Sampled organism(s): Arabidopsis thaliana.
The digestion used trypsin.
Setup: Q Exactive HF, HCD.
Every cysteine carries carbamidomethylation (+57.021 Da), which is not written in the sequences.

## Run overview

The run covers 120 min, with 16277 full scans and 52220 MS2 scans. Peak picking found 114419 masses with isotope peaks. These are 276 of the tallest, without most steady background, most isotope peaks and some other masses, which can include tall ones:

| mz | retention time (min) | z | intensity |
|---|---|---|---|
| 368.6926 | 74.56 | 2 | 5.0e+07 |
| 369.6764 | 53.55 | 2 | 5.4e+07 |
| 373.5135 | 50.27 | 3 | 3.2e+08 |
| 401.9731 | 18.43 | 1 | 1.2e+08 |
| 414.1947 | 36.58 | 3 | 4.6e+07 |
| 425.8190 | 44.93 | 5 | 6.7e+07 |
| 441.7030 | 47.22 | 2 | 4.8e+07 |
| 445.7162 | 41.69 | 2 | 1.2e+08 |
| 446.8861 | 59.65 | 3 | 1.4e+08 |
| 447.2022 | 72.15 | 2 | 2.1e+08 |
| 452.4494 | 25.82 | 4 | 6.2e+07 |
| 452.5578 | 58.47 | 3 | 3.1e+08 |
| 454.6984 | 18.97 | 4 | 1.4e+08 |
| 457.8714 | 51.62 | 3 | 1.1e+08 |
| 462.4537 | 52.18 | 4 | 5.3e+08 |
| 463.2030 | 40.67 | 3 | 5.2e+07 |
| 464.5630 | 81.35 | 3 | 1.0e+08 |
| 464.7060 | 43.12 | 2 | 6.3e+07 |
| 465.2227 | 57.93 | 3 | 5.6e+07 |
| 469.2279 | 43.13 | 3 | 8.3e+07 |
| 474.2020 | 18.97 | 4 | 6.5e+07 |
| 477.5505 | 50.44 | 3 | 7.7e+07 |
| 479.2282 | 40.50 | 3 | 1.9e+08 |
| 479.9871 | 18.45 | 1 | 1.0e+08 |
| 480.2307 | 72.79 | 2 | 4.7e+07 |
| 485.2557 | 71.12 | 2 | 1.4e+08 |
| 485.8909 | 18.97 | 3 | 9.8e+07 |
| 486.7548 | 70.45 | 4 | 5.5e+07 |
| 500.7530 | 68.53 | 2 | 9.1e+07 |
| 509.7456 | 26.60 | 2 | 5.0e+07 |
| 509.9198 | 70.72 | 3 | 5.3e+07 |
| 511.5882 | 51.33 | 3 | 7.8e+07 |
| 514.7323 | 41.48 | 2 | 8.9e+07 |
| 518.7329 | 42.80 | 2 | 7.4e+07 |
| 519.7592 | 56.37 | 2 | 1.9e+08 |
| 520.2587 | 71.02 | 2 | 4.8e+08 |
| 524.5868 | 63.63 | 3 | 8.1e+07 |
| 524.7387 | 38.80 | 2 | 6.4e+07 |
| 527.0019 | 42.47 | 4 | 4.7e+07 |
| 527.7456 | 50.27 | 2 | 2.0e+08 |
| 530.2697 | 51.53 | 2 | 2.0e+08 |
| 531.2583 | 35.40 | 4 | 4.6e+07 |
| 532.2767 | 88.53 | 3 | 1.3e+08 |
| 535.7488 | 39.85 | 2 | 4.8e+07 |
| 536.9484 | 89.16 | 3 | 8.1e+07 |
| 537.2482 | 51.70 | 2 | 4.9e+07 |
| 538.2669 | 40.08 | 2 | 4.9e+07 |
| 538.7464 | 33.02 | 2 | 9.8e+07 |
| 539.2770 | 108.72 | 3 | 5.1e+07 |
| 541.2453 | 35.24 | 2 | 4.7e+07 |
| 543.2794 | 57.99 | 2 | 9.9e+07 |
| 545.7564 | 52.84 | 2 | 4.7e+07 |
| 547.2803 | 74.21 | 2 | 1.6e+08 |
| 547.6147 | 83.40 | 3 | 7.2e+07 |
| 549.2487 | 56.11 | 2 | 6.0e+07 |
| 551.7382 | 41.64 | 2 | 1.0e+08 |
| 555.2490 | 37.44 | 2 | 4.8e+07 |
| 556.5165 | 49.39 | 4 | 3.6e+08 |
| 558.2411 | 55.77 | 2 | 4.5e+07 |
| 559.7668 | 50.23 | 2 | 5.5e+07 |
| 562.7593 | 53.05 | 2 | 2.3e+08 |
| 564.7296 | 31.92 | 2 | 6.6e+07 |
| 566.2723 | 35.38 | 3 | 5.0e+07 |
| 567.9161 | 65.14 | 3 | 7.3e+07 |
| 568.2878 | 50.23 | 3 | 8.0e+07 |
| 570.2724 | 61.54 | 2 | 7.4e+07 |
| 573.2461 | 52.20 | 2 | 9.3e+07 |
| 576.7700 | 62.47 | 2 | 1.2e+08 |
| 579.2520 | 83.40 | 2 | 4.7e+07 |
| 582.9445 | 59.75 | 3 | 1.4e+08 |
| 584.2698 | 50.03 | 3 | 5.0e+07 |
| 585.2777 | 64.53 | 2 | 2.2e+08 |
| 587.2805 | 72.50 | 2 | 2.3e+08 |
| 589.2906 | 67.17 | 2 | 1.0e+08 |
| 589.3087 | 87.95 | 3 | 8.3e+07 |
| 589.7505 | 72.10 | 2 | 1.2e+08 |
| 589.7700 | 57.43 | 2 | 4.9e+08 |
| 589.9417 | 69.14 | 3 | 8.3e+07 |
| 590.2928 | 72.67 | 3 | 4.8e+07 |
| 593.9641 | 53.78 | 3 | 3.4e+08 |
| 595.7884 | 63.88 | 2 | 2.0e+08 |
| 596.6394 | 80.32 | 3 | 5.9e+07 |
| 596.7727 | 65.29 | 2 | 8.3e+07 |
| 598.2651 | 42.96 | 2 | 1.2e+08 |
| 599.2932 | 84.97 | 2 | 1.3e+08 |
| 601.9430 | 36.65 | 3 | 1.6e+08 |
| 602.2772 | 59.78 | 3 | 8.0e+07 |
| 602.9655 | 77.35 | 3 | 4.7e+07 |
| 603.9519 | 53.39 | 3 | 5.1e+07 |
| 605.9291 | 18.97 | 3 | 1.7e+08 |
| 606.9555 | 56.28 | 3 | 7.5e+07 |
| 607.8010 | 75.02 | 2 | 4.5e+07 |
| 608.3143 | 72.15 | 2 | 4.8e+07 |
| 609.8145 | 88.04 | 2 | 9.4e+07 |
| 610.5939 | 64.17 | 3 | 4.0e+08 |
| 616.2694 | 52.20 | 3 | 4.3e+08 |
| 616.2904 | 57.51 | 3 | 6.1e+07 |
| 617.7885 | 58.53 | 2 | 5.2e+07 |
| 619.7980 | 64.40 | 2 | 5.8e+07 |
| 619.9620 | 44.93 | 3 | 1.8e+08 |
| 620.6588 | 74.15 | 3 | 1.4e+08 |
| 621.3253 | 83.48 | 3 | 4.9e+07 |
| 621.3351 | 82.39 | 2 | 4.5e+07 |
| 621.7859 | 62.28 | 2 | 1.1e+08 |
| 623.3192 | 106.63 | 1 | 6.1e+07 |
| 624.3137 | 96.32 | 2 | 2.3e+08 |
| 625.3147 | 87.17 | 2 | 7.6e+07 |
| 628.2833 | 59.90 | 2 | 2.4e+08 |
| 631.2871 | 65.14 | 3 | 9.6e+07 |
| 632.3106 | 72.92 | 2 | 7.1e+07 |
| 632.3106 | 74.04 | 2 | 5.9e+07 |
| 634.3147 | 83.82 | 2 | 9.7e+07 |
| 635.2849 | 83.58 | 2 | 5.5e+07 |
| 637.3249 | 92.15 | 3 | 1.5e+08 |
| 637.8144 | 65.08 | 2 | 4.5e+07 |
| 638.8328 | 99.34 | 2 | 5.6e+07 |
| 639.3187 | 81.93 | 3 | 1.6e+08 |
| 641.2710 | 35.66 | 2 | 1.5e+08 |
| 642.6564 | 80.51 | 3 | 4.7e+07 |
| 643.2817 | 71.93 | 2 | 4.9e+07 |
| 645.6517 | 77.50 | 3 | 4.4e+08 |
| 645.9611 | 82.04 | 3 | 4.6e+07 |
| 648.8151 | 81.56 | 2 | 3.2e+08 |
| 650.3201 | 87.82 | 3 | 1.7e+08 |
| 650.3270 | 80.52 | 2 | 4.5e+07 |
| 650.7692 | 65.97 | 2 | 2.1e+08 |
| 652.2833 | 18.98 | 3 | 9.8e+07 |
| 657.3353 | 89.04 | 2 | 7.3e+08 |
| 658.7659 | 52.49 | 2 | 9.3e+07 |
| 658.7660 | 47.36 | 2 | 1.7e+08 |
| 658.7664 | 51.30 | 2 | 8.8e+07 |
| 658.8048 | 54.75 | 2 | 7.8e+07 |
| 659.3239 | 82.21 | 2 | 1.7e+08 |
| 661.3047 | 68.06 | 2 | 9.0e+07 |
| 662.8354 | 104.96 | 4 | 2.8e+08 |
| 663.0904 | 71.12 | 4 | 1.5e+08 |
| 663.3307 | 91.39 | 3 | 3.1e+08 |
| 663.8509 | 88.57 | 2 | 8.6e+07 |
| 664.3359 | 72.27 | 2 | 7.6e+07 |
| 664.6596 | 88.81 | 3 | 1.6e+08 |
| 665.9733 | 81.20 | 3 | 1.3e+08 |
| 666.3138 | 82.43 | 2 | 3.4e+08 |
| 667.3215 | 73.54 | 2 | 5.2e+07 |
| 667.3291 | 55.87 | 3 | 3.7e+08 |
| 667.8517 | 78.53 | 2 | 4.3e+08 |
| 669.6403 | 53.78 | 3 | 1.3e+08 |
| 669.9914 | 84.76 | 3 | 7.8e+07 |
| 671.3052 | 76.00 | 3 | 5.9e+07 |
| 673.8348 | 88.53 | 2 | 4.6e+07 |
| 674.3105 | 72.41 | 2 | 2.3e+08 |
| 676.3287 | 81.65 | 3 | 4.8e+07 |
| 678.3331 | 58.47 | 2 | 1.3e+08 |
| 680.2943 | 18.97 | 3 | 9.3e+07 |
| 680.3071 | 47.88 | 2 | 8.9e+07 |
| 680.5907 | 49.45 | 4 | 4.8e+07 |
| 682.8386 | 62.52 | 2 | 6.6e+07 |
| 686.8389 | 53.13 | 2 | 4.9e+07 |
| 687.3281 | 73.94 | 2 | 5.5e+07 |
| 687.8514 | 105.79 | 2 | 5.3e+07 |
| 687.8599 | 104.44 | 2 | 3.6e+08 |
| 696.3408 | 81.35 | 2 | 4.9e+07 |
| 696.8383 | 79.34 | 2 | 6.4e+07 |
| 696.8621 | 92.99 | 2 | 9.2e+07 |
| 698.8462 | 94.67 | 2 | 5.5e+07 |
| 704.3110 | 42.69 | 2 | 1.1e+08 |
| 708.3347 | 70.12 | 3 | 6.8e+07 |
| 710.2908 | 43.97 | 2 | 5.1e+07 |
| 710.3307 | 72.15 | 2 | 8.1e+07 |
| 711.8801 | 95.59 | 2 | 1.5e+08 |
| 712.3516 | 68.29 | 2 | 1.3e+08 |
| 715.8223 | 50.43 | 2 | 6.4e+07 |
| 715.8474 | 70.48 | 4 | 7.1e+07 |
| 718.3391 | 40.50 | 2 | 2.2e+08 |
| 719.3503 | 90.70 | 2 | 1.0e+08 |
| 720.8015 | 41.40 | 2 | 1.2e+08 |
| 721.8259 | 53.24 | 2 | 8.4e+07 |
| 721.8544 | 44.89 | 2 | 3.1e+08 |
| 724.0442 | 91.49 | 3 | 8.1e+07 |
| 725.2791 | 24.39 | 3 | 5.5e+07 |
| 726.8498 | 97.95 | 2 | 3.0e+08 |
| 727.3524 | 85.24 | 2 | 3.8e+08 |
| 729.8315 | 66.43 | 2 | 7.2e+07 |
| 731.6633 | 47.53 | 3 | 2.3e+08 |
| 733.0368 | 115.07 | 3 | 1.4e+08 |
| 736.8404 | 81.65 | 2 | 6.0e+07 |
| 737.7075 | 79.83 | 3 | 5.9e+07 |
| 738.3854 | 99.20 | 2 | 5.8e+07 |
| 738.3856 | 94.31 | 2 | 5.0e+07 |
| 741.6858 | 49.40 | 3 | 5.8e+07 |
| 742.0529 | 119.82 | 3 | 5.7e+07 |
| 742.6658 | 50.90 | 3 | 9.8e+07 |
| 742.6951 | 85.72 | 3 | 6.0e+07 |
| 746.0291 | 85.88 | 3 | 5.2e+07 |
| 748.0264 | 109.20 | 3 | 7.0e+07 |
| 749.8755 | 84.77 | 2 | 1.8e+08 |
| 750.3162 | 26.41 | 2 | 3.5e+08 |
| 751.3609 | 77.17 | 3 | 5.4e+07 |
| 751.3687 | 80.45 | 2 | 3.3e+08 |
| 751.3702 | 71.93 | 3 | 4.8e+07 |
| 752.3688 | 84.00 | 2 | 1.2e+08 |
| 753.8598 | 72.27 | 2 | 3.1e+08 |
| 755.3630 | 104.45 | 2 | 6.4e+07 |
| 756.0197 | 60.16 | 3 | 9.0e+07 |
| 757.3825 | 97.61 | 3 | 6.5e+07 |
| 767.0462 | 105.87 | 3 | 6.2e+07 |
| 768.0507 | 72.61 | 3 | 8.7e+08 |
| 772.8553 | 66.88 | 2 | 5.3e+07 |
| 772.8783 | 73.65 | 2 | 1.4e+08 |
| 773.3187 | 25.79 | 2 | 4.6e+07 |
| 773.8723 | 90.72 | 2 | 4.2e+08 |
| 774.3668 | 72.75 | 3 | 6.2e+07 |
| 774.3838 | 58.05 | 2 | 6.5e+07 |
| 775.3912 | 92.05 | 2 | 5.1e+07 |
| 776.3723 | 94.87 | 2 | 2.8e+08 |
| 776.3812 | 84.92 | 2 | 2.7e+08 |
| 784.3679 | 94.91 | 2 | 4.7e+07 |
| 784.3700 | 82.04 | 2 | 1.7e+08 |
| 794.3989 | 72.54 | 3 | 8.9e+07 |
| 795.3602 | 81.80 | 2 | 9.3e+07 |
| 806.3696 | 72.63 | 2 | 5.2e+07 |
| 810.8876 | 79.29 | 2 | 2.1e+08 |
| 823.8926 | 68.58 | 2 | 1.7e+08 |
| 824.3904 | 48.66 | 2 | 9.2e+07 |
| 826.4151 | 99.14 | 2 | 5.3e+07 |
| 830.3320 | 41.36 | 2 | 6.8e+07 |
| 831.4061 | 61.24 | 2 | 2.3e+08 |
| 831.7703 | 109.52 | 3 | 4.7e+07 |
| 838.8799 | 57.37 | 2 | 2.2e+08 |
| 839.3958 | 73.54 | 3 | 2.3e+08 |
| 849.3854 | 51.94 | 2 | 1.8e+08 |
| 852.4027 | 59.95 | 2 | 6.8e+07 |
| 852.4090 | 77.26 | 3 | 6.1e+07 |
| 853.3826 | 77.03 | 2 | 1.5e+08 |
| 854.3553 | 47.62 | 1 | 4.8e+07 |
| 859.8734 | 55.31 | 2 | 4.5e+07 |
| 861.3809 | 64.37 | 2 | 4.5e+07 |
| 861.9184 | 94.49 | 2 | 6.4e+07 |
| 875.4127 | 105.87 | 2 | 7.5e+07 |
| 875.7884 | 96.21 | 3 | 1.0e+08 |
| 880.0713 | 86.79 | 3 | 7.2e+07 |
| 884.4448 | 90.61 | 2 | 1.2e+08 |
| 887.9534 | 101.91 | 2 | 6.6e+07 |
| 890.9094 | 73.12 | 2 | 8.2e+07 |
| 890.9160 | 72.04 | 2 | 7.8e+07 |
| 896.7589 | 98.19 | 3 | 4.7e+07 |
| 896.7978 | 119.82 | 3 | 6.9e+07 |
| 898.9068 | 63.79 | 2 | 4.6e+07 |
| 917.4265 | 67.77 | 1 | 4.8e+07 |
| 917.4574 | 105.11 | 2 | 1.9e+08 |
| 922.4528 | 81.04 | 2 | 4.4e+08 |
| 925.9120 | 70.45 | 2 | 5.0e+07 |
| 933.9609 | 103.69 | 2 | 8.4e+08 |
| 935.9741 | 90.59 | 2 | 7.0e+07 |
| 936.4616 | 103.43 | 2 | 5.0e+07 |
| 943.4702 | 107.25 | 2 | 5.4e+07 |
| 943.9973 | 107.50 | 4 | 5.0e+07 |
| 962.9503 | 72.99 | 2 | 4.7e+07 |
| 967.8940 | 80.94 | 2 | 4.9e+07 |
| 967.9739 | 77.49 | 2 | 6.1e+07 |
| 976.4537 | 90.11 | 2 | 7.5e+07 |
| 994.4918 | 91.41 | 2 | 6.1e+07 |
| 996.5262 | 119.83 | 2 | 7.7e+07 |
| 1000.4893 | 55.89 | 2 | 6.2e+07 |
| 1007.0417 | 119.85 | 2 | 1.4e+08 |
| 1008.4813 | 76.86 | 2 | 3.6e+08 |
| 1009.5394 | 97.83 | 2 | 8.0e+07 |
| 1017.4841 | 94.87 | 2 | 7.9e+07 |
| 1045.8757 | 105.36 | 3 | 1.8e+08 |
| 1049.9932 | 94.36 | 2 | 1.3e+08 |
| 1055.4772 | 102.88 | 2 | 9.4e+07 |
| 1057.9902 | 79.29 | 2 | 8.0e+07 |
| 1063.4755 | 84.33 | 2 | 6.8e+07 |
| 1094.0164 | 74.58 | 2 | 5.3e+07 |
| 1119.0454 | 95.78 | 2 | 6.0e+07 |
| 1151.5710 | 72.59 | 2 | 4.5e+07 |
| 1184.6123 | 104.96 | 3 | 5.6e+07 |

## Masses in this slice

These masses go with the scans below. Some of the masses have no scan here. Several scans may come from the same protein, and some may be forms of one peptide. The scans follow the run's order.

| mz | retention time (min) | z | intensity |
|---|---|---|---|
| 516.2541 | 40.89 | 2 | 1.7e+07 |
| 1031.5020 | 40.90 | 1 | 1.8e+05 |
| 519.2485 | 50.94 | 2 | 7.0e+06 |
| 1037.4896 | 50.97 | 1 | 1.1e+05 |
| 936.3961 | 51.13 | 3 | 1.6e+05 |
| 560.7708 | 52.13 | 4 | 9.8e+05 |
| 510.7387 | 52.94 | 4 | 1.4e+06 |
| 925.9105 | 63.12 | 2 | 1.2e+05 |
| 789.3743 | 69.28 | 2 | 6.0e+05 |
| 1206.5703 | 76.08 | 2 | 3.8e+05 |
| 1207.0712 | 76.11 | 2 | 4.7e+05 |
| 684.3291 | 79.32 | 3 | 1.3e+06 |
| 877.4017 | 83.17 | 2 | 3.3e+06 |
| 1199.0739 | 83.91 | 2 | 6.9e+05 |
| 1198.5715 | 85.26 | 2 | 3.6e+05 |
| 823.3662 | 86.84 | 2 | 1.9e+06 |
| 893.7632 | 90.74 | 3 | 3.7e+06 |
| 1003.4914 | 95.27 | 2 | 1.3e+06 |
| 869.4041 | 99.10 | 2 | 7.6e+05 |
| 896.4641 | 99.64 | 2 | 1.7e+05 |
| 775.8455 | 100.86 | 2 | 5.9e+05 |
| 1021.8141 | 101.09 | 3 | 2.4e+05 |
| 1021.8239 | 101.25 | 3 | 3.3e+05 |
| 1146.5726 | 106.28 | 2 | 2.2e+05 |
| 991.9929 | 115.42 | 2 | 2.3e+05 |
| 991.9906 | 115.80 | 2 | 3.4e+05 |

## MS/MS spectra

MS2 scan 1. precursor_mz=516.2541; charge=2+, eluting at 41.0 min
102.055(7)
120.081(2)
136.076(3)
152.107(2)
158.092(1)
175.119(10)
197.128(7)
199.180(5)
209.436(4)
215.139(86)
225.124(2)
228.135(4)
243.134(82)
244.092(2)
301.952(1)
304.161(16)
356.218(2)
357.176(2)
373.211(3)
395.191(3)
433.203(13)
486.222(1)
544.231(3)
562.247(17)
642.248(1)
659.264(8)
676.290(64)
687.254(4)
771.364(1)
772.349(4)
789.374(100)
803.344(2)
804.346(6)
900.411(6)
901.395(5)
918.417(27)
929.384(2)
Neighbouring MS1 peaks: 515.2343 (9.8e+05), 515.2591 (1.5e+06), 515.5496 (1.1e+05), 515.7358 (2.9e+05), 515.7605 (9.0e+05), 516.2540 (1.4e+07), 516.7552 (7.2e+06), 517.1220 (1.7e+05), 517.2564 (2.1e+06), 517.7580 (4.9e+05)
Best candidate: LEINEEER, very high
Protein: Probable protein phosphatase 2C 12 (At1g47380, Q9FX08)
Fragment assignments: immonium E 102.06, y1-NH3 158.09, y1 175.12, a2 215.14, b2-H2O 225.12, internal-IN 228.14, b2 243.13, internal-NE 244.09, y2 304.16, b3 356.22, internal-EIN 357.18, y6²⁺ 395.19, y3 433.20, internal-EINE 486.22, y4-H2O 544.23, y4 562.25, y5-NH3 659.26, y5 676.29, y6-H2O 771.36, y6-NH3 772.35, y6 789.37, y7-H2O 900.41, y7-NH3 901.40, y7 918.42

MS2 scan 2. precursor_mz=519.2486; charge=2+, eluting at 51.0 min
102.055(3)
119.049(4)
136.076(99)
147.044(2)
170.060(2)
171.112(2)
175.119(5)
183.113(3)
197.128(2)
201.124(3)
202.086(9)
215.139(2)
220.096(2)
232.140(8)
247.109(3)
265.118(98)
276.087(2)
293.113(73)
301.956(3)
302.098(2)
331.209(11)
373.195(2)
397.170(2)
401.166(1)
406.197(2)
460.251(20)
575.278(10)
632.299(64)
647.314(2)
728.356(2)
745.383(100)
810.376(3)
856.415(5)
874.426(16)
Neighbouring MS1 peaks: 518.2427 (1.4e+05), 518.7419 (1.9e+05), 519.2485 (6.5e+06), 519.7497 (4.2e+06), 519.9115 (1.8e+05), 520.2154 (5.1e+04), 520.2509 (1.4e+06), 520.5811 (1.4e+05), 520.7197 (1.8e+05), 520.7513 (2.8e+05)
Best candidate: YELGDEVGR, very high
Protein: CDPK-related kinase 5 (CRK5, Q9SCS2)
Fragment assignments: immonium E 102.06, immonium Y 136.08, internal-LG 171.11, y1 175.12, y2 232.14, a2 265.12, b2 293.11, internal-GDE 302.10, y3 331.21, y7²⁺ 373.20, internal-GDEV 401.17, b3 406.20, y4 460.25, y5 575.28, y6 632.30, y7-NH3 728.36, y7 745.38, y8-H2O 856.42, y8 874.43

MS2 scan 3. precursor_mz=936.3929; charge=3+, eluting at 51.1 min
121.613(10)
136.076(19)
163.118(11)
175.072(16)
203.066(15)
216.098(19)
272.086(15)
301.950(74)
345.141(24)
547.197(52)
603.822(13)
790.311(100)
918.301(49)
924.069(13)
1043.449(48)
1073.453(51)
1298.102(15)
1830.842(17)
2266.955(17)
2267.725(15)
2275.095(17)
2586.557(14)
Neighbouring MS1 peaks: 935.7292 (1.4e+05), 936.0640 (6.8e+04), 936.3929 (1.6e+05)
Best candidate: DSSQEIYQN(+0.98)GCVHNEPGVPCDENR selected as M+2, low; or DSSQEIYQNGCVHN(+0.98)EPGVPCDENR selected as M+2, very low
Protein: Filament-like plant protein 6 (FPP6, Q9C698), if the peptide is right
Fragment assignments under the best match: immonium Y 136.08, a2 175.07, b2 203.07, internal-SQ 216.10, b3-H2O 272.09, internal-SQE 345.14, b5 547.20, y6 790.31, y9 1043.45, y18²⁺ 1073.45

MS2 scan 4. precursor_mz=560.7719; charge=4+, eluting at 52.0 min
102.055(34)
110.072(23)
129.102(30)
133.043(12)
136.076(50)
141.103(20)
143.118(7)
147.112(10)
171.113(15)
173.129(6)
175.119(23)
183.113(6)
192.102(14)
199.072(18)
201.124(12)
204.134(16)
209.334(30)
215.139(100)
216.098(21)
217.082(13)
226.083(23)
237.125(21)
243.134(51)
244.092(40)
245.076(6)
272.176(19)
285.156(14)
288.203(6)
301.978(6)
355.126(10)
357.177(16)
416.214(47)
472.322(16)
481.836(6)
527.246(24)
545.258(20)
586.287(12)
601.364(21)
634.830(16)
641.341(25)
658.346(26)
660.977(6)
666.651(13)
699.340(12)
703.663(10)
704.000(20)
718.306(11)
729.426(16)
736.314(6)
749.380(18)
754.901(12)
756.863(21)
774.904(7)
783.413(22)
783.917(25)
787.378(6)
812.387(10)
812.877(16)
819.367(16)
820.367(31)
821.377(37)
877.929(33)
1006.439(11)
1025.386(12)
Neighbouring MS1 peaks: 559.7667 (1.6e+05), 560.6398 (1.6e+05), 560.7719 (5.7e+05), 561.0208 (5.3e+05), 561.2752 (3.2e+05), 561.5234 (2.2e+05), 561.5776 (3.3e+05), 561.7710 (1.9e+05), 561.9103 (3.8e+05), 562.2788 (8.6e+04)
Best candidate: LENELEDEKCNHQEAILR, very high
Protein: Filament-like plant protein 6 (FPP6, Q9C698)
Fragment assignments: immonium E 102.06, immonium H 110.07, immonium C(cam) 133.04, y1 175.12, a2 215.14, b2 243.13, y2 288.20, b3 357.18, y4 472.32, y5 601.36, y10²⁺ 634.83, y16³⁺ 666.65, y6 729.43, y12²⁺ 756.86, y13-H2O²⁺ 812.39, y13-NH3²⁺ 812.88, y14²⁺ 877.93
Looks chimeric with: DEKEFSCEIEPDGK, charge 3, m/z 561.58; its peaks: y1 147.11, y2 204.13, b2 245.08, y4 416.21, y5 545.26, b6 736.31, b8 1025.39

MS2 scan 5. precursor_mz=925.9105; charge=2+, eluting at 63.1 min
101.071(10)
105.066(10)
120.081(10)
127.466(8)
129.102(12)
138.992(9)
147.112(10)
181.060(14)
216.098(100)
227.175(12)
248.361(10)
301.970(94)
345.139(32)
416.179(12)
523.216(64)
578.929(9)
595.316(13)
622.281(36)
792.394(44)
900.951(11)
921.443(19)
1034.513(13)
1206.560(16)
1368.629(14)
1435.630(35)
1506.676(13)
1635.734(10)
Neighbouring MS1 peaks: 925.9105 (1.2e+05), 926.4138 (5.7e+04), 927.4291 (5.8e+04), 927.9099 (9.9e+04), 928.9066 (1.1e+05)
Best candidate: SQEANDGDIEGIVCTDK, very high
Protein: Trichohyalin-like protein (DUF3444) (At4g27980, A0A178V490)
Fragment assignments: immonium Q 101.07, y1-H2O 129.10, y1 147.11, b2 216.10, b3 345.14, b4 416.18, y4 523.22, y5 622.28, y7 792.39, y8 921.44, y9 1034.51, y11 1206.56, y13 1435.63, y14 1506.68, y15 1635.73

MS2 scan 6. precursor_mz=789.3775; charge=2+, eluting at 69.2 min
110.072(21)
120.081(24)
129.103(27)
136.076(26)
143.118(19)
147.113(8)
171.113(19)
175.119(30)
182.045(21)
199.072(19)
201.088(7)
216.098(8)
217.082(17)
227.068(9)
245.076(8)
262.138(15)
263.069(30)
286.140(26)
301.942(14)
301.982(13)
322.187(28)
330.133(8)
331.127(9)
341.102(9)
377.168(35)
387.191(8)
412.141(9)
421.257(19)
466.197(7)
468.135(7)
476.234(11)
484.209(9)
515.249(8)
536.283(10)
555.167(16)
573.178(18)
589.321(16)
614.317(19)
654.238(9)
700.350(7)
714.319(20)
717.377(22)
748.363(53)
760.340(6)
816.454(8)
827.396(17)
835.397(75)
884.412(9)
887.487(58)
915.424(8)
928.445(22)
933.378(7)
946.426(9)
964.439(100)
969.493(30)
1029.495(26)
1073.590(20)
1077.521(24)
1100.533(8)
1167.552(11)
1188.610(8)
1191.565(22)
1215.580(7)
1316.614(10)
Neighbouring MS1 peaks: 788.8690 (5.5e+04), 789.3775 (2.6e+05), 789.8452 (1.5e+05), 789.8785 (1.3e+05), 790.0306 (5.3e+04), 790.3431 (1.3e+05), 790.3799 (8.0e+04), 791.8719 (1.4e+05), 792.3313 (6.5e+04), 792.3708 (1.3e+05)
Best candidate: VADTNLESPDDFVR, very high
Protein: Isoamylase 3, chloroplastic (ISA3, Q9M0S5)
Fragment assignments: immonium F 120.08, a2 143.12, b2 171.11, y1 175.12, b3 286.14, internal-DTN 331.13, b4 387.19, y3 421.26, b5-NH3 484.21, y4 536.28, b6 614.32, y6 748.36, y7 835.40, y8-H2O 946.43, y8 964.44, y9 1077.52, y10 1191.57
Looks chimeric with: EDGSDSVAVQLVDDK, charge 2, m/z 788.87; its peaks: y1 147.11, b2 245.08, y2 262.14, y3 377.17, y4 476.23, y5 589.32, y6 717.38, y8 887.49, y10 1073.59, y11 1188.61

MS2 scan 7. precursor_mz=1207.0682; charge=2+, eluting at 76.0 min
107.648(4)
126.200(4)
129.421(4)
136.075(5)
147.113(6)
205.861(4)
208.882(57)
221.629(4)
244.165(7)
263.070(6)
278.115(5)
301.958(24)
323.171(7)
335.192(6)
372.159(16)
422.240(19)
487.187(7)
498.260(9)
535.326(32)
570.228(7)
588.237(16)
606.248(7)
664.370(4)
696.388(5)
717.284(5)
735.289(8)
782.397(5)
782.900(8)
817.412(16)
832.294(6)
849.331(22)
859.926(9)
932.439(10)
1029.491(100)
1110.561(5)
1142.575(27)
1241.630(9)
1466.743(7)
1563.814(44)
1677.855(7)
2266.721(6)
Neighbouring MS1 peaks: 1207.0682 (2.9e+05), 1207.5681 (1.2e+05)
Best candidate: ELM(+15.99)DTENPPQVLPN(+0.98)GYVYSTK selected as M+1, high
Protein: Protein MAEA homolog (MAEA, Q9M2V9)
Fragment assignments: immonium Y 136.08, y1 147.11, internal-M(+15.99)D 263.07, internal-PPQ 323.17, y3 335.19, b3-H2O 372.16, internal-PPQV 422.24, b4-H2O 487.19, y4 498.26, internal-PPQVL 535.33, b5-H2O 588.24, b5 606.25, b6-H2O 717.28, b6 735.29, y7 817.41, b7 849.33, y8 932.44, y9 1029.49, y10 1142.58, y14 1563.81, y15 1677.86

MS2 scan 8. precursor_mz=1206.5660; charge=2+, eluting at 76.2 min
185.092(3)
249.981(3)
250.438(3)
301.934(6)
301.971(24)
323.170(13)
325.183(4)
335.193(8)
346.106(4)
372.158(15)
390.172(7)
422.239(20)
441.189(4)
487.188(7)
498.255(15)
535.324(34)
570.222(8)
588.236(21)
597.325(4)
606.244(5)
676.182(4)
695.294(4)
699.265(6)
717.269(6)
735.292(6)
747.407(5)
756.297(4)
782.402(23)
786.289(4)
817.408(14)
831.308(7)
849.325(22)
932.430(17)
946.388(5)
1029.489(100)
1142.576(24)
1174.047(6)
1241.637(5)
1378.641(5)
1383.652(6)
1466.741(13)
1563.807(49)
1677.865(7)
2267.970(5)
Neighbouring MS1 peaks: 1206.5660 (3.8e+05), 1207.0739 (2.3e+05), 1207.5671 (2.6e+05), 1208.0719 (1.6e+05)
Best candidate: ELM(+15.99)DTENPPQVLPN(+0.98)GYVYSTK, very high
Protein: Protein MAEA homolog (MAEA, Q9M2V9)
Fragment assignments: internal-PPQ 323.17, y3 335.19, b3-H2O 372.16, b3 390.17, internal-PPQV 422.24, b4-H2O 487.19, y4 498.26, internal-PPQVL 535.32, b5-H2O 588.24, y5 597.33, b5 606.24, b6-H2O 717.27, b6 735.29, y14²⁺ 782.40, y7 817.41, b7-H2O 831.31, b7 849.33, y8 932.43, b8 946.39, y9 1029.49, y10 1142.58, y11 1241.64, b12 1383.65, y13 1466.74, y14 1563.81, y15 1677.87

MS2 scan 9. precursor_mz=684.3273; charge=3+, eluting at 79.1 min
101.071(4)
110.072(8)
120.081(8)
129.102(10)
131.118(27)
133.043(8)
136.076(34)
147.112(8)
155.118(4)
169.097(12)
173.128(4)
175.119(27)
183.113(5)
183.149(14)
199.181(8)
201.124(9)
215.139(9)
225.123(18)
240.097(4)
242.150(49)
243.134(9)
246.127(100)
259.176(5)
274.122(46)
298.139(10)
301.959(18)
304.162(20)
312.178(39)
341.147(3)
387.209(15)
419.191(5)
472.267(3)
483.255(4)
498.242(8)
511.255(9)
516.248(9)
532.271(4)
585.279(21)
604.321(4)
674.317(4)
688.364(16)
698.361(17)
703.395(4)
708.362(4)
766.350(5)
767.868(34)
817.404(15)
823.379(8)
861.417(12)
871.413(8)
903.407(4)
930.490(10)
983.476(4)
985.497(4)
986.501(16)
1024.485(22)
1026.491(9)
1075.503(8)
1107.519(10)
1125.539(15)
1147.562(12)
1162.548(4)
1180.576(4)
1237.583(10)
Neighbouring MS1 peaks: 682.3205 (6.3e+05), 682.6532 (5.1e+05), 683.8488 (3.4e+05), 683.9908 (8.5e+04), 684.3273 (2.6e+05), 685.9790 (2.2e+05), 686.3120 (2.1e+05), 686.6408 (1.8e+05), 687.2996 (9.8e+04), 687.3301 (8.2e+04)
Best candidate: CILEPAEGGVYYLSADHR selected as M+1, very high
Protein: Probable protein phosphatase 2C 12 (At1g47380, Q9FX08)
Fragment assignments: immonium H 110.07, a1 133.04, immonium Y 136.08, internal-PA 169.10, internal-LS-CO 173.13, y1 175.12, internal-LS-H2O 183.11, internal-LS 201.12, internal-LE-CO 215.14, internal-LE-H2O 225.12, internal-LE 243.13, a2 246.13, b2 274.12, internal-EPA 298.14, y2 312.18, b3 387.21, y4 498.24, internal-PAEGGV 511.26, b4 516.25, y5 585.28, y6 698.36, y14²⁺ 767.87, y15-H2O²⁺ 823.38, y7 861.42, y8 1024.49, b10 1026.49, y10 1180.58

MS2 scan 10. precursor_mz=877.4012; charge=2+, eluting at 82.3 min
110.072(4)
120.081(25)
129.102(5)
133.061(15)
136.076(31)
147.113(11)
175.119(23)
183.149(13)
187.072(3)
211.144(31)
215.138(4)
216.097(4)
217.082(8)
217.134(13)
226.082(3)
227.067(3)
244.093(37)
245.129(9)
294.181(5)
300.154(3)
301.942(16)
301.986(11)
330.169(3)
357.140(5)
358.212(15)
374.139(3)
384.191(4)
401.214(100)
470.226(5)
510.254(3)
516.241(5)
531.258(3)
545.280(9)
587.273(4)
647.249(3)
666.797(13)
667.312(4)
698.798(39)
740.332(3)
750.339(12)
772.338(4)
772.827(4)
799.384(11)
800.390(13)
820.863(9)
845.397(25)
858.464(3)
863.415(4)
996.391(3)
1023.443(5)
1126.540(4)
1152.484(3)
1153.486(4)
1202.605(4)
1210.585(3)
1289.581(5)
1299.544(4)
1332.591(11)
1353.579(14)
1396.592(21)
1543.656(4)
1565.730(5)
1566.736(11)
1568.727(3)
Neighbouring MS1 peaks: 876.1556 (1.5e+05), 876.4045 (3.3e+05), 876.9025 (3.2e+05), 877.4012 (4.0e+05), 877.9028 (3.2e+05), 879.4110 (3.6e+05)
Best candidate: LPFPM(+15.99)ECLYADPER, very high
Protein: Thioredoxin superfamily protein (At5g65840, Q8L5Y8)
Fragment assignments: immonium F 120.08, immonium Y 136.08, y1 175.12, a2 183.15, internal-AD 187.07, b2 211.14, internal-PF-CO 217.13, internal-PF 245.13, b3 358.21, internal-PM(+15.99)E 374.14, y3-NH3 384.19, y3 401.21, y4 516.24, y5 587.27, internal-PM(+15.99)ECL 647.25, y11-CH4SO²⁺ 666.80, y11²⁺ 698.80, y12-CH4SO²⁺ 740.33, y6 750.34, y12²⁺ 772.34, y13²⁺ 820.86, precursor-CH4SO²⁺ 845.40, y7 863.42, y8 1023.44, y9 1152.48, y9 isotope 1153.49, b11-CH4SO 1289.58, y10 1299.54, y11-CH4SO 1332.59, b11 1353.58, y11 1396.59, y12 1543.66

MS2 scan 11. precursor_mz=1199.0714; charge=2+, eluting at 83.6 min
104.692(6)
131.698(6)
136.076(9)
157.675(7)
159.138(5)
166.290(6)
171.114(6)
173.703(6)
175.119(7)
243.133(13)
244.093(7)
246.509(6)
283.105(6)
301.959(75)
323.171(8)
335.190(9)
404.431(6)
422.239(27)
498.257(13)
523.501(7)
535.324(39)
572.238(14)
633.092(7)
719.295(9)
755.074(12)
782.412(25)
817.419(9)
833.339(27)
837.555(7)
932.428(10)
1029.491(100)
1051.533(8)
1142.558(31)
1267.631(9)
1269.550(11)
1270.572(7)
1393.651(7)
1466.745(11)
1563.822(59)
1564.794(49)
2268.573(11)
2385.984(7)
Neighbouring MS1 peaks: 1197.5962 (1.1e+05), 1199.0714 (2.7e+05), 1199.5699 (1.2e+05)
Best candidate: ELMDTENPPQVLPN(+0.98)GYVYSTK selected as M+1, high
Protein: Protein MAEA homolog (MAEA, Q9M2V9)
Fragment assignments: immonium Y 136.08, b2 243.13, internal-EN 244.09, internal-PPQ 323.17, y3 335.19, internal-PPQV 422.24, y4 498.26, internal-PPQVL 535.32, b5-H2O 572.24, b6 719.30, y14²⁺ 782.41, y7 817.42, b7 833.34, y8 932.43, y9 1029.49, y10 1142.56, y13 1466.75, y14 1563.82

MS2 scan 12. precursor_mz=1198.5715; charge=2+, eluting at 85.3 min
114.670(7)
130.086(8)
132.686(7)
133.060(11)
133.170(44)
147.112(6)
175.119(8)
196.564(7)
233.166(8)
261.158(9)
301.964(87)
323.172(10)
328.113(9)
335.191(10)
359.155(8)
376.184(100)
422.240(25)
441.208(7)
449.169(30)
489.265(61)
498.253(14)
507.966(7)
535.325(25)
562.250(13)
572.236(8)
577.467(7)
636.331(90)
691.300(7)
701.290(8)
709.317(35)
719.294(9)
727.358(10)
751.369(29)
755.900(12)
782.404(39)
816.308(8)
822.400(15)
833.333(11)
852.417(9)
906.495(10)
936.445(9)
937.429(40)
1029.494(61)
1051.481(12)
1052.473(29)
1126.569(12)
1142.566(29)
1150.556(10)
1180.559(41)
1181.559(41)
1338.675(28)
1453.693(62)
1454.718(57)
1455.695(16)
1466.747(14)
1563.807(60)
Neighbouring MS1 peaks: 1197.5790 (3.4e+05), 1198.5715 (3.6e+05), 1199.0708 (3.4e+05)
Relative to scan 8, the neutral mass is about 15.99 Da lighter. Shared peaks include that scan's y3, y4, y9, y10, y13, y14 and y14²⁺. Shifted by that mass: scan 8's b6 to 719.29, b7 to 833.33.
Best candidate: ELMDTENPPQVLPN(+0.98)GYVYSTK, moderate
Protein: Protein MAEA homolog (MAEA, Q9M2V9), if the peptide is right
Fragment assignments: y1-NH3 130.09, y1 147.11, internal-PPQ 323.17, y3 335.19, internal-PPQV 422.24, y4 498.25, internal-PPQVL 535.33, b5-H2O 572.24, b6 719.29, y14²⁺ 782.40, b7-NH3 816.31, b7 833.33, y9 1029.49, y10 1142.57, y13 1466.75, y14 1563.81

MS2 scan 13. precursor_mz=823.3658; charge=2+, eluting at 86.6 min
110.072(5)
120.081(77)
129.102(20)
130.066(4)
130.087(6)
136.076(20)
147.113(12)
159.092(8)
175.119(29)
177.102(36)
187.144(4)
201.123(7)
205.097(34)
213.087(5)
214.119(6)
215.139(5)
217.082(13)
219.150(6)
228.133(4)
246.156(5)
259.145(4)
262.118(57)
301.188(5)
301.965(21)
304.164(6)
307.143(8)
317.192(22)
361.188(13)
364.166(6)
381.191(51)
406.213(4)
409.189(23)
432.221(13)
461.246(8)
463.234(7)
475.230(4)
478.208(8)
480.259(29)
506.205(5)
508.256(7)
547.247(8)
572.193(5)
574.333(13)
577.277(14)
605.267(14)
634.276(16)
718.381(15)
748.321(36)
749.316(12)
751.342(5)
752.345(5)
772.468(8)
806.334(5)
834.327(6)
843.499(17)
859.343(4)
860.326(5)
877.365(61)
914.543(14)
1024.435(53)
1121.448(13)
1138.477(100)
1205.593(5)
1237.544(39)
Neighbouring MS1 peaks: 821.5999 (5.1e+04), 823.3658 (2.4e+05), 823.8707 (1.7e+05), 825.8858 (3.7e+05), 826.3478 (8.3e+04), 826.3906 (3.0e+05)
Best candidate: GFGFVNFENSDDAAR, very high
Protein: Polyadenylate-binding protein 8 (PAB8, Q9FXA2)
Fragment assignments: immonium F 120.08, y1 175.12, a2 177.10, b2 205.10, internal-VN 214.12, y2 246.16, b3 262.12, internal-GFV 304.16, y3 317.19, internal-FVN 361.19, a4 381.19, b4 409.19, y4 432.22, a5 480.26, b5 508.26, y5 547.25, b6-NH3 605.27, y6 634.28, y7 748.32, b7-NH3 752.35, y8 877.37, y9 1024.44, y10-NH3 1121.45, y10 1138.48, y11 1237.54

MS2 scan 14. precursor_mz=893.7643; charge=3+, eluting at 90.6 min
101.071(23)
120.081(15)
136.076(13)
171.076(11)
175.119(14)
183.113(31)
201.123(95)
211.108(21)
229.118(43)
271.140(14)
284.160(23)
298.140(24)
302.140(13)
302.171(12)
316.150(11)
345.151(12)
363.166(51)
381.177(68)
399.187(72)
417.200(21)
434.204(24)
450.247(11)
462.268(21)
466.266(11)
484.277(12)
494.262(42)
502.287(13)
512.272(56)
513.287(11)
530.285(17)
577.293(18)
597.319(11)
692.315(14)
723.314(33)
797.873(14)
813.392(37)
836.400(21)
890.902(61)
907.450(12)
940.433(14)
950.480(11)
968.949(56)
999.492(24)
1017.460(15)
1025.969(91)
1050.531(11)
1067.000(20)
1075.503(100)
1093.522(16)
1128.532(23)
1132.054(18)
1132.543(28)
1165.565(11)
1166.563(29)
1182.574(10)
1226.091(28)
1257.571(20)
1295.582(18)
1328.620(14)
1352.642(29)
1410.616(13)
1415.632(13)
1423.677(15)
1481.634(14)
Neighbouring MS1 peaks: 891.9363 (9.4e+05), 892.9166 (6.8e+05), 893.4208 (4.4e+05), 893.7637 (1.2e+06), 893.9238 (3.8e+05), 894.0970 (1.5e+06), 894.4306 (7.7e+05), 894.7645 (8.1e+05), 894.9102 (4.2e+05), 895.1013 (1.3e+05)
Best candidate: EVSTIVNGVGELADSDWSKDDTVSR, very high
Protein: Protein MAEA homolog (MAEA, Q9M2V9)
Fragment assignments: y1 175.12, a2 201.12, b2-H2O 211.11, b2 229.12, internal-VNG 271.14, internal-STI-H2O 284.16, b3-H2O 298.14, internal-STI 302.17, b3 316.15, b4-H2O 399.19, b4 417.20, y4 462.27, a5 502.29, b5-H2O 512.27, b5 530.29, y5 577.29, y6 692.32, y14²⁺ 797.87, y16²⁺ 890.90, y8 907.45, y17²⁺ 940.43, y18²⁺ 968.95, y19-NH3²⁺ 1017.46, y19²⁺ 1025.97, y20-NH3²⁺ 1067.00, y20²⁺ 1075.50, y9 1093.52, y21²⁺ 1132.05, y22²⁺ 1182.57, y23²⁺ 1226.09, y11 1295.58, y12 1410.62, y13 1481.63
Looks chimeric with: FSQAWDTLLGDESSTK, charge 2, m/z 892.92; its peaks: b3 363.17, b4 434.20, y7 723.31, y8 836.40, y10 1050.53, y11 1165.57

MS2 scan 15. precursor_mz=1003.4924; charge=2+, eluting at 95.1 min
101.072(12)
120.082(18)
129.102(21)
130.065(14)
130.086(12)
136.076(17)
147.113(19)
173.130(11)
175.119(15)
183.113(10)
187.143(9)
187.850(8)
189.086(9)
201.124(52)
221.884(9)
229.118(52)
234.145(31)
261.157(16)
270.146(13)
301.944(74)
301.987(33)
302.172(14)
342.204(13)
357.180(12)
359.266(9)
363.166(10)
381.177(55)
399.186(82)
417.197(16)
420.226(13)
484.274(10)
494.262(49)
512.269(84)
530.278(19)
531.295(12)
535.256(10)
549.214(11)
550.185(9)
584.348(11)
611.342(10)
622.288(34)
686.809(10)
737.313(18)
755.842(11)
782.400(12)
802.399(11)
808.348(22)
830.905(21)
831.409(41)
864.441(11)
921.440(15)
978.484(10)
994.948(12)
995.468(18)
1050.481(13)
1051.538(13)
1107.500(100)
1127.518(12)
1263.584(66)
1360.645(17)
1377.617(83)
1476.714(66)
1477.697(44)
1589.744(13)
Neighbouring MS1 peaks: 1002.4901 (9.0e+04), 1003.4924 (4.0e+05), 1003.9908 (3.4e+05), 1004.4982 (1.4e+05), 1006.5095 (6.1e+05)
Relative to scan 14, the neutral mass is about 673.30 Da lighter. Shared peaks include scan 14's b2, b4 and b5. Moved by the same mass: scan 14's y8 to 234.15 (y2 here), y9 to 420.23 (y3 here), y11 to 622.29 (y5 here), y12 to 737.31 (y6 here), y13 to 808.35 (y7 here).
Best candidate: EVSTIVNGVGELADSDWSK, very high
Protein: Protein MAEA homolog (MAEA, Q9M2V9)
Fragment assignments: y1-H2O 129.10, y1-NH3 130.09, y1 147.11, internal-ST 189.09, a2 201.12, b2 229.12, y2 234.15, internal-STI 302.17, b4-H2O 399.19, b4 417.20, y3 420.23, b5-H2O 512.27, b5 530.28, y4 535.26, b6-H2O 611.34, y5 622.29, y6 737.31, b8-H2O 782.40, y7 808.35, y8 921.44, y9 1050.48, y10 1107.50, y12 1263.58, y13 1377.62, y14 1476.71

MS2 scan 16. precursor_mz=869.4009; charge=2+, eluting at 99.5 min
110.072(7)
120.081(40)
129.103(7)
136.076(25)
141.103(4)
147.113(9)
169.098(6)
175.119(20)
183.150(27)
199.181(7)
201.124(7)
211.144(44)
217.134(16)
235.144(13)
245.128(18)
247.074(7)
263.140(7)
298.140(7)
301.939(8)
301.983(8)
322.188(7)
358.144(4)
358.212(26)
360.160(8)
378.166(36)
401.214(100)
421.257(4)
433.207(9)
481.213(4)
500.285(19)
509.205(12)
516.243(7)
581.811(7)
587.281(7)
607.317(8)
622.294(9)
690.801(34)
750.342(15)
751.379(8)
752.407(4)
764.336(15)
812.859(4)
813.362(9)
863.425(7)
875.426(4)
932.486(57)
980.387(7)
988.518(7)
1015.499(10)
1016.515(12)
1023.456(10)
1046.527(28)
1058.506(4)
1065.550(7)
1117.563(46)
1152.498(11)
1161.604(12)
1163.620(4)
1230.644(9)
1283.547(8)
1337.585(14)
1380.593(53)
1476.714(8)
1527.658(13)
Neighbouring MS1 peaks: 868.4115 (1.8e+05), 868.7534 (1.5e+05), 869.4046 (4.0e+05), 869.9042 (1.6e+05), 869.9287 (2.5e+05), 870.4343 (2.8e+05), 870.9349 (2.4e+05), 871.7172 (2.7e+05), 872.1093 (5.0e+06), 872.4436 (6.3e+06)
Relative to scan 10, the neutral mass is about 16.00 Da lighter. The peaks in common include scan 10's y1, y3, y4, y5, y6, y7, y8 and y9. Moved by the same mass, divided by the ion's charge: scan 10's b11 to 1337.59, y10 to 1283.55, y11 to 1380.59, y11²⁺ to 690.80, y12 to 1527.66.
Best candidate: LPFPMECLYADPER, very high
Protein: Thioredoxin superfamily protein (At5g65840, Q8L5Y8)
Fragment assignments: immonium F 120.08, immonium Y 136.08, y1 175.12, a2 183.15, b2 211.14, internal-PF-CO 217.13, internal-PF 245.13, internal-PME 358.14, b3 358.21, y3 401.21, y4 516.24, y5 587.28, y11²⁺ 690.80, y6 750.34, y12²⁺ 764.34, y13²⁺ 812.86, y7 863.43, y8 1023.46, y9 1152.50, y10 1283.55, b11 1337.59, y11 1380.59, y12 1527.66

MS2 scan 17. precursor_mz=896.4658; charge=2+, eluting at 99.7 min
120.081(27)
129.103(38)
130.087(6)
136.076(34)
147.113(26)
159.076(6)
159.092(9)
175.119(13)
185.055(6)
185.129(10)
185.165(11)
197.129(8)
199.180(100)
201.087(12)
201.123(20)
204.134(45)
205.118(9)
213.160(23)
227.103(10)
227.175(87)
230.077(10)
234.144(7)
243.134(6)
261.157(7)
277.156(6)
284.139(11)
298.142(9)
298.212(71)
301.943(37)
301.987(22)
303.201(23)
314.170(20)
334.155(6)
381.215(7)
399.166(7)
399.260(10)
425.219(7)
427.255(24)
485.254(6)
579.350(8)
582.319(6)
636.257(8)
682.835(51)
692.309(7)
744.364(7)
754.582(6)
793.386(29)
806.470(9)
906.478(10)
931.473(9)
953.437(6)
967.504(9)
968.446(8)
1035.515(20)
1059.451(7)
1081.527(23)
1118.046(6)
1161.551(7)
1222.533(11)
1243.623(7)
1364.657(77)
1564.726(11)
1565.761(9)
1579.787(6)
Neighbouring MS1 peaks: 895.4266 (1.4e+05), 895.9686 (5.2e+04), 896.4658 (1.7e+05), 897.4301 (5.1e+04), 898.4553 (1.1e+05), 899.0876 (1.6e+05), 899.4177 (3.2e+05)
Best candidate: IIAEPWDCGGLYLVGK selected as M+1, very high
Protein: Isoamylase 3, chloroplastic (ISA3, Q9M0S5)
Fragment assignments: y1-H2O 129.10, y1-NH3 130.09, immonium Y 136.08, y1 147.11, immonium W 159.09, internal-IA 185.13, internal-LV-CO 185.17, a2 199.18, internal-AE 201.09, y2 204.13, internal-LV 213.16, internal-EP 227.10, b2 227.18, internal-LY 277.16, internal-PW 284.14, internal-AEP 298.14, b3 298.21, y3 303.20, internal-IAE 314.17, internal-PWD 399.17, y4-NH3 399.26, b4 427.26, y5 579.35, y12²⁺ 682.84, y8 806.47, y10 1081.53, y12 1364.66, y14 1564.73

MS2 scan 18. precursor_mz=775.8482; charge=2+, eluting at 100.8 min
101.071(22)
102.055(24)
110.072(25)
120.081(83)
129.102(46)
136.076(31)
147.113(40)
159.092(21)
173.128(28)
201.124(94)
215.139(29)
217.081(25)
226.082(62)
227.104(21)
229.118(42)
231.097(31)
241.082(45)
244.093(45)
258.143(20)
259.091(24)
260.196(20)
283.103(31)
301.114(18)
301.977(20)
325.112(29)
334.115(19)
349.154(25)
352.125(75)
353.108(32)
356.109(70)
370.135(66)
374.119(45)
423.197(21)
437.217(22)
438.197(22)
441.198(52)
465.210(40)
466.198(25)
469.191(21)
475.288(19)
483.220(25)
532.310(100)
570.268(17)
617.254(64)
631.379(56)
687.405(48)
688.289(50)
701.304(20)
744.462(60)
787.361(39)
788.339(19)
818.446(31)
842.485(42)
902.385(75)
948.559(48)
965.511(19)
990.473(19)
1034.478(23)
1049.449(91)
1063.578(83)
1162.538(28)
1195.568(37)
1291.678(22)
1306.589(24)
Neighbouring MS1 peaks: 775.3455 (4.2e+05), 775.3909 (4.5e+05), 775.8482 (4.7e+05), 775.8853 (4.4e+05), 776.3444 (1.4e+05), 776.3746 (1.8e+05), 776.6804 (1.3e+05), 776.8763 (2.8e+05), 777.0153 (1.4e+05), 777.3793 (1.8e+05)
Best candidate: none found
Several fragments fit a peptide of similar m/z: EEDIDGFLVGGASLK, charge 2, m/z 775.39; its peaks: y1 147.11, b2 259.09, y2 260.20, b3 374.12, y5 475.29, y6 532.31, y7 631.38, y8 744.46, y11 1063.58

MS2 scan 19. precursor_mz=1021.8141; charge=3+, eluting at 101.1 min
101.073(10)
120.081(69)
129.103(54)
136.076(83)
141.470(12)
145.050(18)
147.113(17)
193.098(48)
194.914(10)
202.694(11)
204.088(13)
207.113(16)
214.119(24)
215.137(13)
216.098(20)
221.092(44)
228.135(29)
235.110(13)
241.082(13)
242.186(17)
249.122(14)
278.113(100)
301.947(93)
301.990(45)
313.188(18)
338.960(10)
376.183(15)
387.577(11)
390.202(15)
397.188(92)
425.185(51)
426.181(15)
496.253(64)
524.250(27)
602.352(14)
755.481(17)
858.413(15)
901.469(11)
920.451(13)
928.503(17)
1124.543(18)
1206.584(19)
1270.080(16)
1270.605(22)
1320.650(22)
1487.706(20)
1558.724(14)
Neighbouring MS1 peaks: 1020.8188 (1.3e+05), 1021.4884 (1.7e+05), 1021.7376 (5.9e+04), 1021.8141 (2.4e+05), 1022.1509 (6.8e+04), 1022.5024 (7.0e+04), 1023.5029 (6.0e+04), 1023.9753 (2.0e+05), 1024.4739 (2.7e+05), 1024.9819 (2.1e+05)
Best candidate: GYGFVQ(+0.98)YDTDEAAQGAIDKLNGM(+15.99)LLNDK, low; or GYGFVQYDTDEAAQ(+0.98)GAIDKLNGM(+15.99)LLNDK, very low; or GYGFVQYDTDEAAQGAIDKLNGM(+15.99)LLNDK selected as M+1, very low; or GYGFVQYDTDEAAQGAIDKLN(+0.98)GM(+15.99)LLNDK, very low
Protein: Polyadenylate-binding protein 8 (PAB8, Q9FXA2)
Fragment assignments under the best match: immonium F 120.08, y1-H2O 129.10, immonium Y 136.08, y1 147.11, a2 193.10, b2 221.09, b3 278.11, y3 376.18, a4 397.19, b4 425.19, a5 496.25, b5 524.25, y5 602.35, y8 920.45, y21²⁺ 1124.54, y23²⁺ 1270.61

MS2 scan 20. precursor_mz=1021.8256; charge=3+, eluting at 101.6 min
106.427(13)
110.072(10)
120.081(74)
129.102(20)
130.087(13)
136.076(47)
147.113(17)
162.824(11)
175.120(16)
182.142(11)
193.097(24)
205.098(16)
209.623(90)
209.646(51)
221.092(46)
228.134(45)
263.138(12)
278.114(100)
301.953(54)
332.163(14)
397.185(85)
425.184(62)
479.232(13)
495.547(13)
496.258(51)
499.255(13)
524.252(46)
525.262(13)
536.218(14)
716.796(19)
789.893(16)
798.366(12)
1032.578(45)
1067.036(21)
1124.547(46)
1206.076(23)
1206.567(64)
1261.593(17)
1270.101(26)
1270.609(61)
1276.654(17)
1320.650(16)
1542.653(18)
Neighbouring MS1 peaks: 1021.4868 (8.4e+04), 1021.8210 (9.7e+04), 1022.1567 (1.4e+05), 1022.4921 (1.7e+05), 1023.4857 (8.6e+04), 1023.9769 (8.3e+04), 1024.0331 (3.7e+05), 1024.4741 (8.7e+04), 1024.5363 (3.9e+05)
Best candidate: GYGFVQYDTDEAAQGAIDKLNGM(+15.99)LLNDK selected as M+1, high
Protein: Polyadenylate-binding protein 8 (PAB8, Q9FXA2)
Fragment assignments: immonium F 120.08, y1-H2O 129.10, y1-NH3 130.09, immonium Y 136.08, y1 147.11, a2 193.10, internal-GF 205.10, b2 221.09, internal-VQ 228.13, b3 278.11, a4 397.19, b4 425.18, a5 496.26, b5 524.25, y20²⁺ 1067.04, y21²⁺ 1124.55, y22²⁺ 1206.08, y22²⁺ isotope 1206.57, y23-NH3²⁺ 1261.59, y23²⁺ 1270.10, y23²⁺ isotope 1270.61, y11 1276.65

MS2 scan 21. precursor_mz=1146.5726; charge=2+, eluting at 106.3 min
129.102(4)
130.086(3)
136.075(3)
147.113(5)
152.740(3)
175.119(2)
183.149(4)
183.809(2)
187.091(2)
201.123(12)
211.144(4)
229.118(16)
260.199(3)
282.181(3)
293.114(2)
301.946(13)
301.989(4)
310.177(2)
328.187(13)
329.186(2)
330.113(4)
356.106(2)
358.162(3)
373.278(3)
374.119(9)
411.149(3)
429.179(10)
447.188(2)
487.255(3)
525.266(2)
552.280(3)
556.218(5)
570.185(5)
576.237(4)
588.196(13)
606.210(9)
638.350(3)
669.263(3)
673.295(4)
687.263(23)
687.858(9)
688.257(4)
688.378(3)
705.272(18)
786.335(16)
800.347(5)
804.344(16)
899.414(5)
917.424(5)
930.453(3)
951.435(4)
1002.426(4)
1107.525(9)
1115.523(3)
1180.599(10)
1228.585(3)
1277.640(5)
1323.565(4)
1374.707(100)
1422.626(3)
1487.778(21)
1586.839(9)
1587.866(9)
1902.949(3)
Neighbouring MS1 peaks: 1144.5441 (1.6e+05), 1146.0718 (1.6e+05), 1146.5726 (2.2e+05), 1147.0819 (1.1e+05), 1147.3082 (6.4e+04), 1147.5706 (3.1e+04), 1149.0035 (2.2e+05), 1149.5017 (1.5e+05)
Best candidate: no reliable match

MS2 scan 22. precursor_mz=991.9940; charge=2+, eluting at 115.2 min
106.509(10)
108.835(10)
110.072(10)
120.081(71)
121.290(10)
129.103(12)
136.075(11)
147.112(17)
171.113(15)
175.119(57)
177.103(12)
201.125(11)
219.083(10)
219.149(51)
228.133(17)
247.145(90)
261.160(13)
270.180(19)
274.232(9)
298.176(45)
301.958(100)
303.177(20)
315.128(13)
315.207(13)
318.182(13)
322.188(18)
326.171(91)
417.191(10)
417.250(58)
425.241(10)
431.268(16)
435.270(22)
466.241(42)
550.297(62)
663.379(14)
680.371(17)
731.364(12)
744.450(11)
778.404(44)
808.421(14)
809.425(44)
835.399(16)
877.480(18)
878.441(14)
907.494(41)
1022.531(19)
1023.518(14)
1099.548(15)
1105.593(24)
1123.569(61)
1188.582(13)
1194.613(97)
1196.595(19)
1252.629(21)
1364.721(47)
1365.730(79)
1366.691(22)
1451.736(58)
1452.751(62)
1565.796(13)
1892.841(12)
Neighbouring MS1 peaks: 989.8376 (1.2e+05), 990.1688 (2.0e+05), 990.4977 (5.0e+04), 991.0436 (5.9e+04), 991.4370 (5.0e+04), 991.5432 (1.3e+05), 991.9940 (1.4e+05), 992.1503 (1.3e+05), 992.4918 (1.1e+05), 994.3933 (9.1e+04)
Best candidate: LSESSNIM(+15.99)DLVDIDIFR, very high
Protein: Protein MAEA homolog (MAEA, Q9M2V9)
Fragment assignments: immonium F 120.08, y1 175.12, b2 201.13, y2 322.19, b4 417.19, y3 435.27, y4 550.30, y5 663.38, b7 731.36, y6 778.40, y7 877.48, y9 1105.59, y10 1252.63, y11 1365.73
Looks chimeric with: VFIGLSGLATDVQTLYQR, charge 2, m/z 991.04; its peaks: b2 247.15, y2 303.18, b4 417.25, y3 466.24, y5 680.37, y8 1022.53, y9 1123.57, y10 1194.61, y12 1364.72

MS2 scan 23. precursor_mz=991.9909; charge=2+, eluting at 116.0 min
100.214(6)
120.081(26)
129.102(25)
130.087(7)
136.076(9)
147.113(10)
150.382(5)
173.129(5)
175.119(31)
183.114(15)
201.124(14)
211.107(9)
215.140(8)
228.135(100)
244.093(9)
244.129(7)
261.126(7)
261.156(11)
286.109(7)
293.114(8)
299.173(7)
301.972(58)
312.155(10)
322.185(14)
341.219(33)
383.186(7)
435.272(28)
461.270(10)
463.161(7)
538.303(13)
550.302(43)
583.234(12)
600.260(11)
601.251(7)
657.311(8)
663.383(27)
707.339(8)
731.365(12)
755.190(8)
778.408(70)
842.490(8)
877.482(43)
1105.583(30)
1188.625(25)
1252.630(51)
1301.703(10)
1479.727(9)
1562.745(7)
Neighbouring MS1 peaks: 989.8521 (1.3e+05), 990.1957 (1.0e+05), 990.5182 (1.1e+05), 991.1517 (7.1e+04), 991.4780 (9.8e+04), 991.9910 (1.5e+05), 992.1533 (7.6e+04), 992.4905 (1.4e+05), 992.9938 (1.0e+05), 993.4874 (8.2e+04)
Same precursor as scan 22. Recurring here: that scan's y2, y3, y4, y5, y6, y7, y9 and y10.
Best candidate: LSESSNIM(+15.99)DLVDIDIFR, very high
Protein: Protein MAEA homolog (MAEA, Q9M2V9)
Fragment assignments: immonium F 120.08, a2 173.13, y1 175.12, b2-H2O 183.11, b2 201.12, internal-NI 228.14, internal-IM(+15.99) 261.13, b3-H2O 312.16, y2 322.19, y3 435.27, y4 550.30, b6-H2O 600.26, b6-NH3 601.25, y5 663.38, b7 731.37, y6 778.41, y7 877.48, y9 1105.58, y10-CH4SO 1188.63, y10 1252.63, y11-CH4SO 1301.70, y12 1479.73

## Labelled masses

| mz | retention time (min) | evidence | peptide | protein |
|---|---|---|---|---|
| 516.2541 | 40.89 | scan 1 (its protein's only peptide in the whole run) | LEINEEER | At1g47380 (rests on one peptide) |
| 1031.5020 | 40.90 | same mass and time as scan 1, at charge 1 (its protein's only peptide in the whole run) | LEINEEER | At1g47380 (rests on one peptide) |
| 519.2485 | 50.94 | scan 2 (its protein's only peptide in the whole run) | YELGDEVGR | CRK5 (rests on one peptide) |
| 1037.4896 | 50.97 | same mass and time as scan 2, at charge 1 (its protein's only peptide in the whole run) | YELGDEVGR | CRK5 (rests on one peptide) |
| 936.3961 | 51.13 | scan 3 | DSSQEIYQN(+0.98)GCVHNEPGVPCDENR selected as M+2 (only a guess) | FPP6, if the peptide is right |
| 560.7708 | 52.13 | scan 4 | LENELEDEKCNHQEAILR | FPP6 |
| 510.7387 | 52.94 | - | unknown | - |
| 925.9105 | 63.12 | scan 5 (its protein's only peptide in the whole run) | SQEANDGDIEGIVCTDK | Trichohyalin-like protein (DUF3444) (A0A178V490) (rests on one peptide) |
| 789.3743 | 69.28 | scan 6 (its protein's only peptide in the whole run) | VADTNLESPDDFVR | ISA3 (rests on one peptide) |
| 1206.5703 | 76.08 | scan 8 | ELM(+15.99)DTENPPQVLPN(+0.98)GYVYSTK | MAEA |
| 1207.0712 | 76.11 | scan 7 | ELM(+15.99)DTENPPQVLPN(+0.98)GYVYSTK selected as M+1 | MAEA |
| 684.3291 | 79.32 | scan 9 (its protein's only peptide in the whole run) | CILEPAEGGVYYLSADHR selected as M+1 | At1g47380 (rests on one peptide) |
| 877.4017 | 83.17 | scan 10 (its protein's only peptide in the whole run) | LPFPM(+15.99)ECLYADPER | Thioredoxin superfamily protein (Q8L5Y8) (rests on one peptide) |
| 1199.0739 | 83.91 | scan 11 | ELMDTENPPQVLPN(+0.98)GYVYSTK selected as M+1 | MAEA |
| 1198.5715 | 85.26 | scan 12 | ELMDTENPPQVLPN(+0.98)GYVYSTK (uncertain) | MAEA, if the peptide is right |
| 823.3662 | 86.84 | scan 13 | GFGFVNFENSDDAAR | PAB8 |
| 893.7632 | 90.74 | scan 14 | EVSTIVNGVGELADSDWSKDDTVSR | MAEA |
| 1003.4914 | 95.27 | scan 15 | EVSTIVNGVGELADSDWSK | MAEA |
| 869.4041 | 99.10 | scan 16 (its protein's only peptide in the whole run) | LPFPMECLYADPER | Thioredoxin superfamily protein (Q8L5Y8) (rests on one peptide) |
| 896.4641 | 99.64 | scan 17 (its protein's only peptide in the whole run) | IIAEPWDCGGLYLVGK selected as M+1 | ISA3 (rests on one peptide) |
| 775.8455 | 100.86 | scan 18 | unknown | - |
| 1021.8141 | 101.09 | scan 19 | GYGFVQ(+0.98)YDTDEAAQGAIDKLNGM(+15.99)LLNDK (uncertain) | PAB8 |
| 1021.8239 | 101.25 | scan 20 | GYGFVQYDTDEAAQGAIDKLNGM(+15.99)LLNDK selected as M+1 | PAB8 |
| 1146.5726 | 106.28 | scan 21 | unknown | - |
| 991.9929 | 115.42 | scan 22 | LSESSNIM(+15.99)DLVDIDIFR | MAEA |
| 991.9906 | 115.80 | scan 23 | LSESSNIM(+15.99)DLVDIDIFR | MAEA |

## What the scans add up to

- Scans 1 and 9: 2 peptides of Probable protein phosphatase 2C 12 (At1g47380, Q9FX08). These scans cover residues 151-176 of its 428 residues.
- Scans 6 and 17: 2 peptides of Isoamylase 3, chloroplastic (ISA3, Q9M0S5). These scans cover residues 462-477 and 728-741 of its 764 residues.
- Scans 7, 8, 11, 14, 15, 22 and 23: 4 peptides of Protein MAEA homolog (MAEA, Q9M2V9). These scans cover residues 69-93, 165-181 and 365-385 of its 418 residues. Scan 12 may belong here too.
- Scans 13, 19 and 20: 2 peptides of Polyadenylate-binding protein 8 (PAB8, Q9FXA2). These scans cover residues 174-201 and 265-279 of its 671 residues.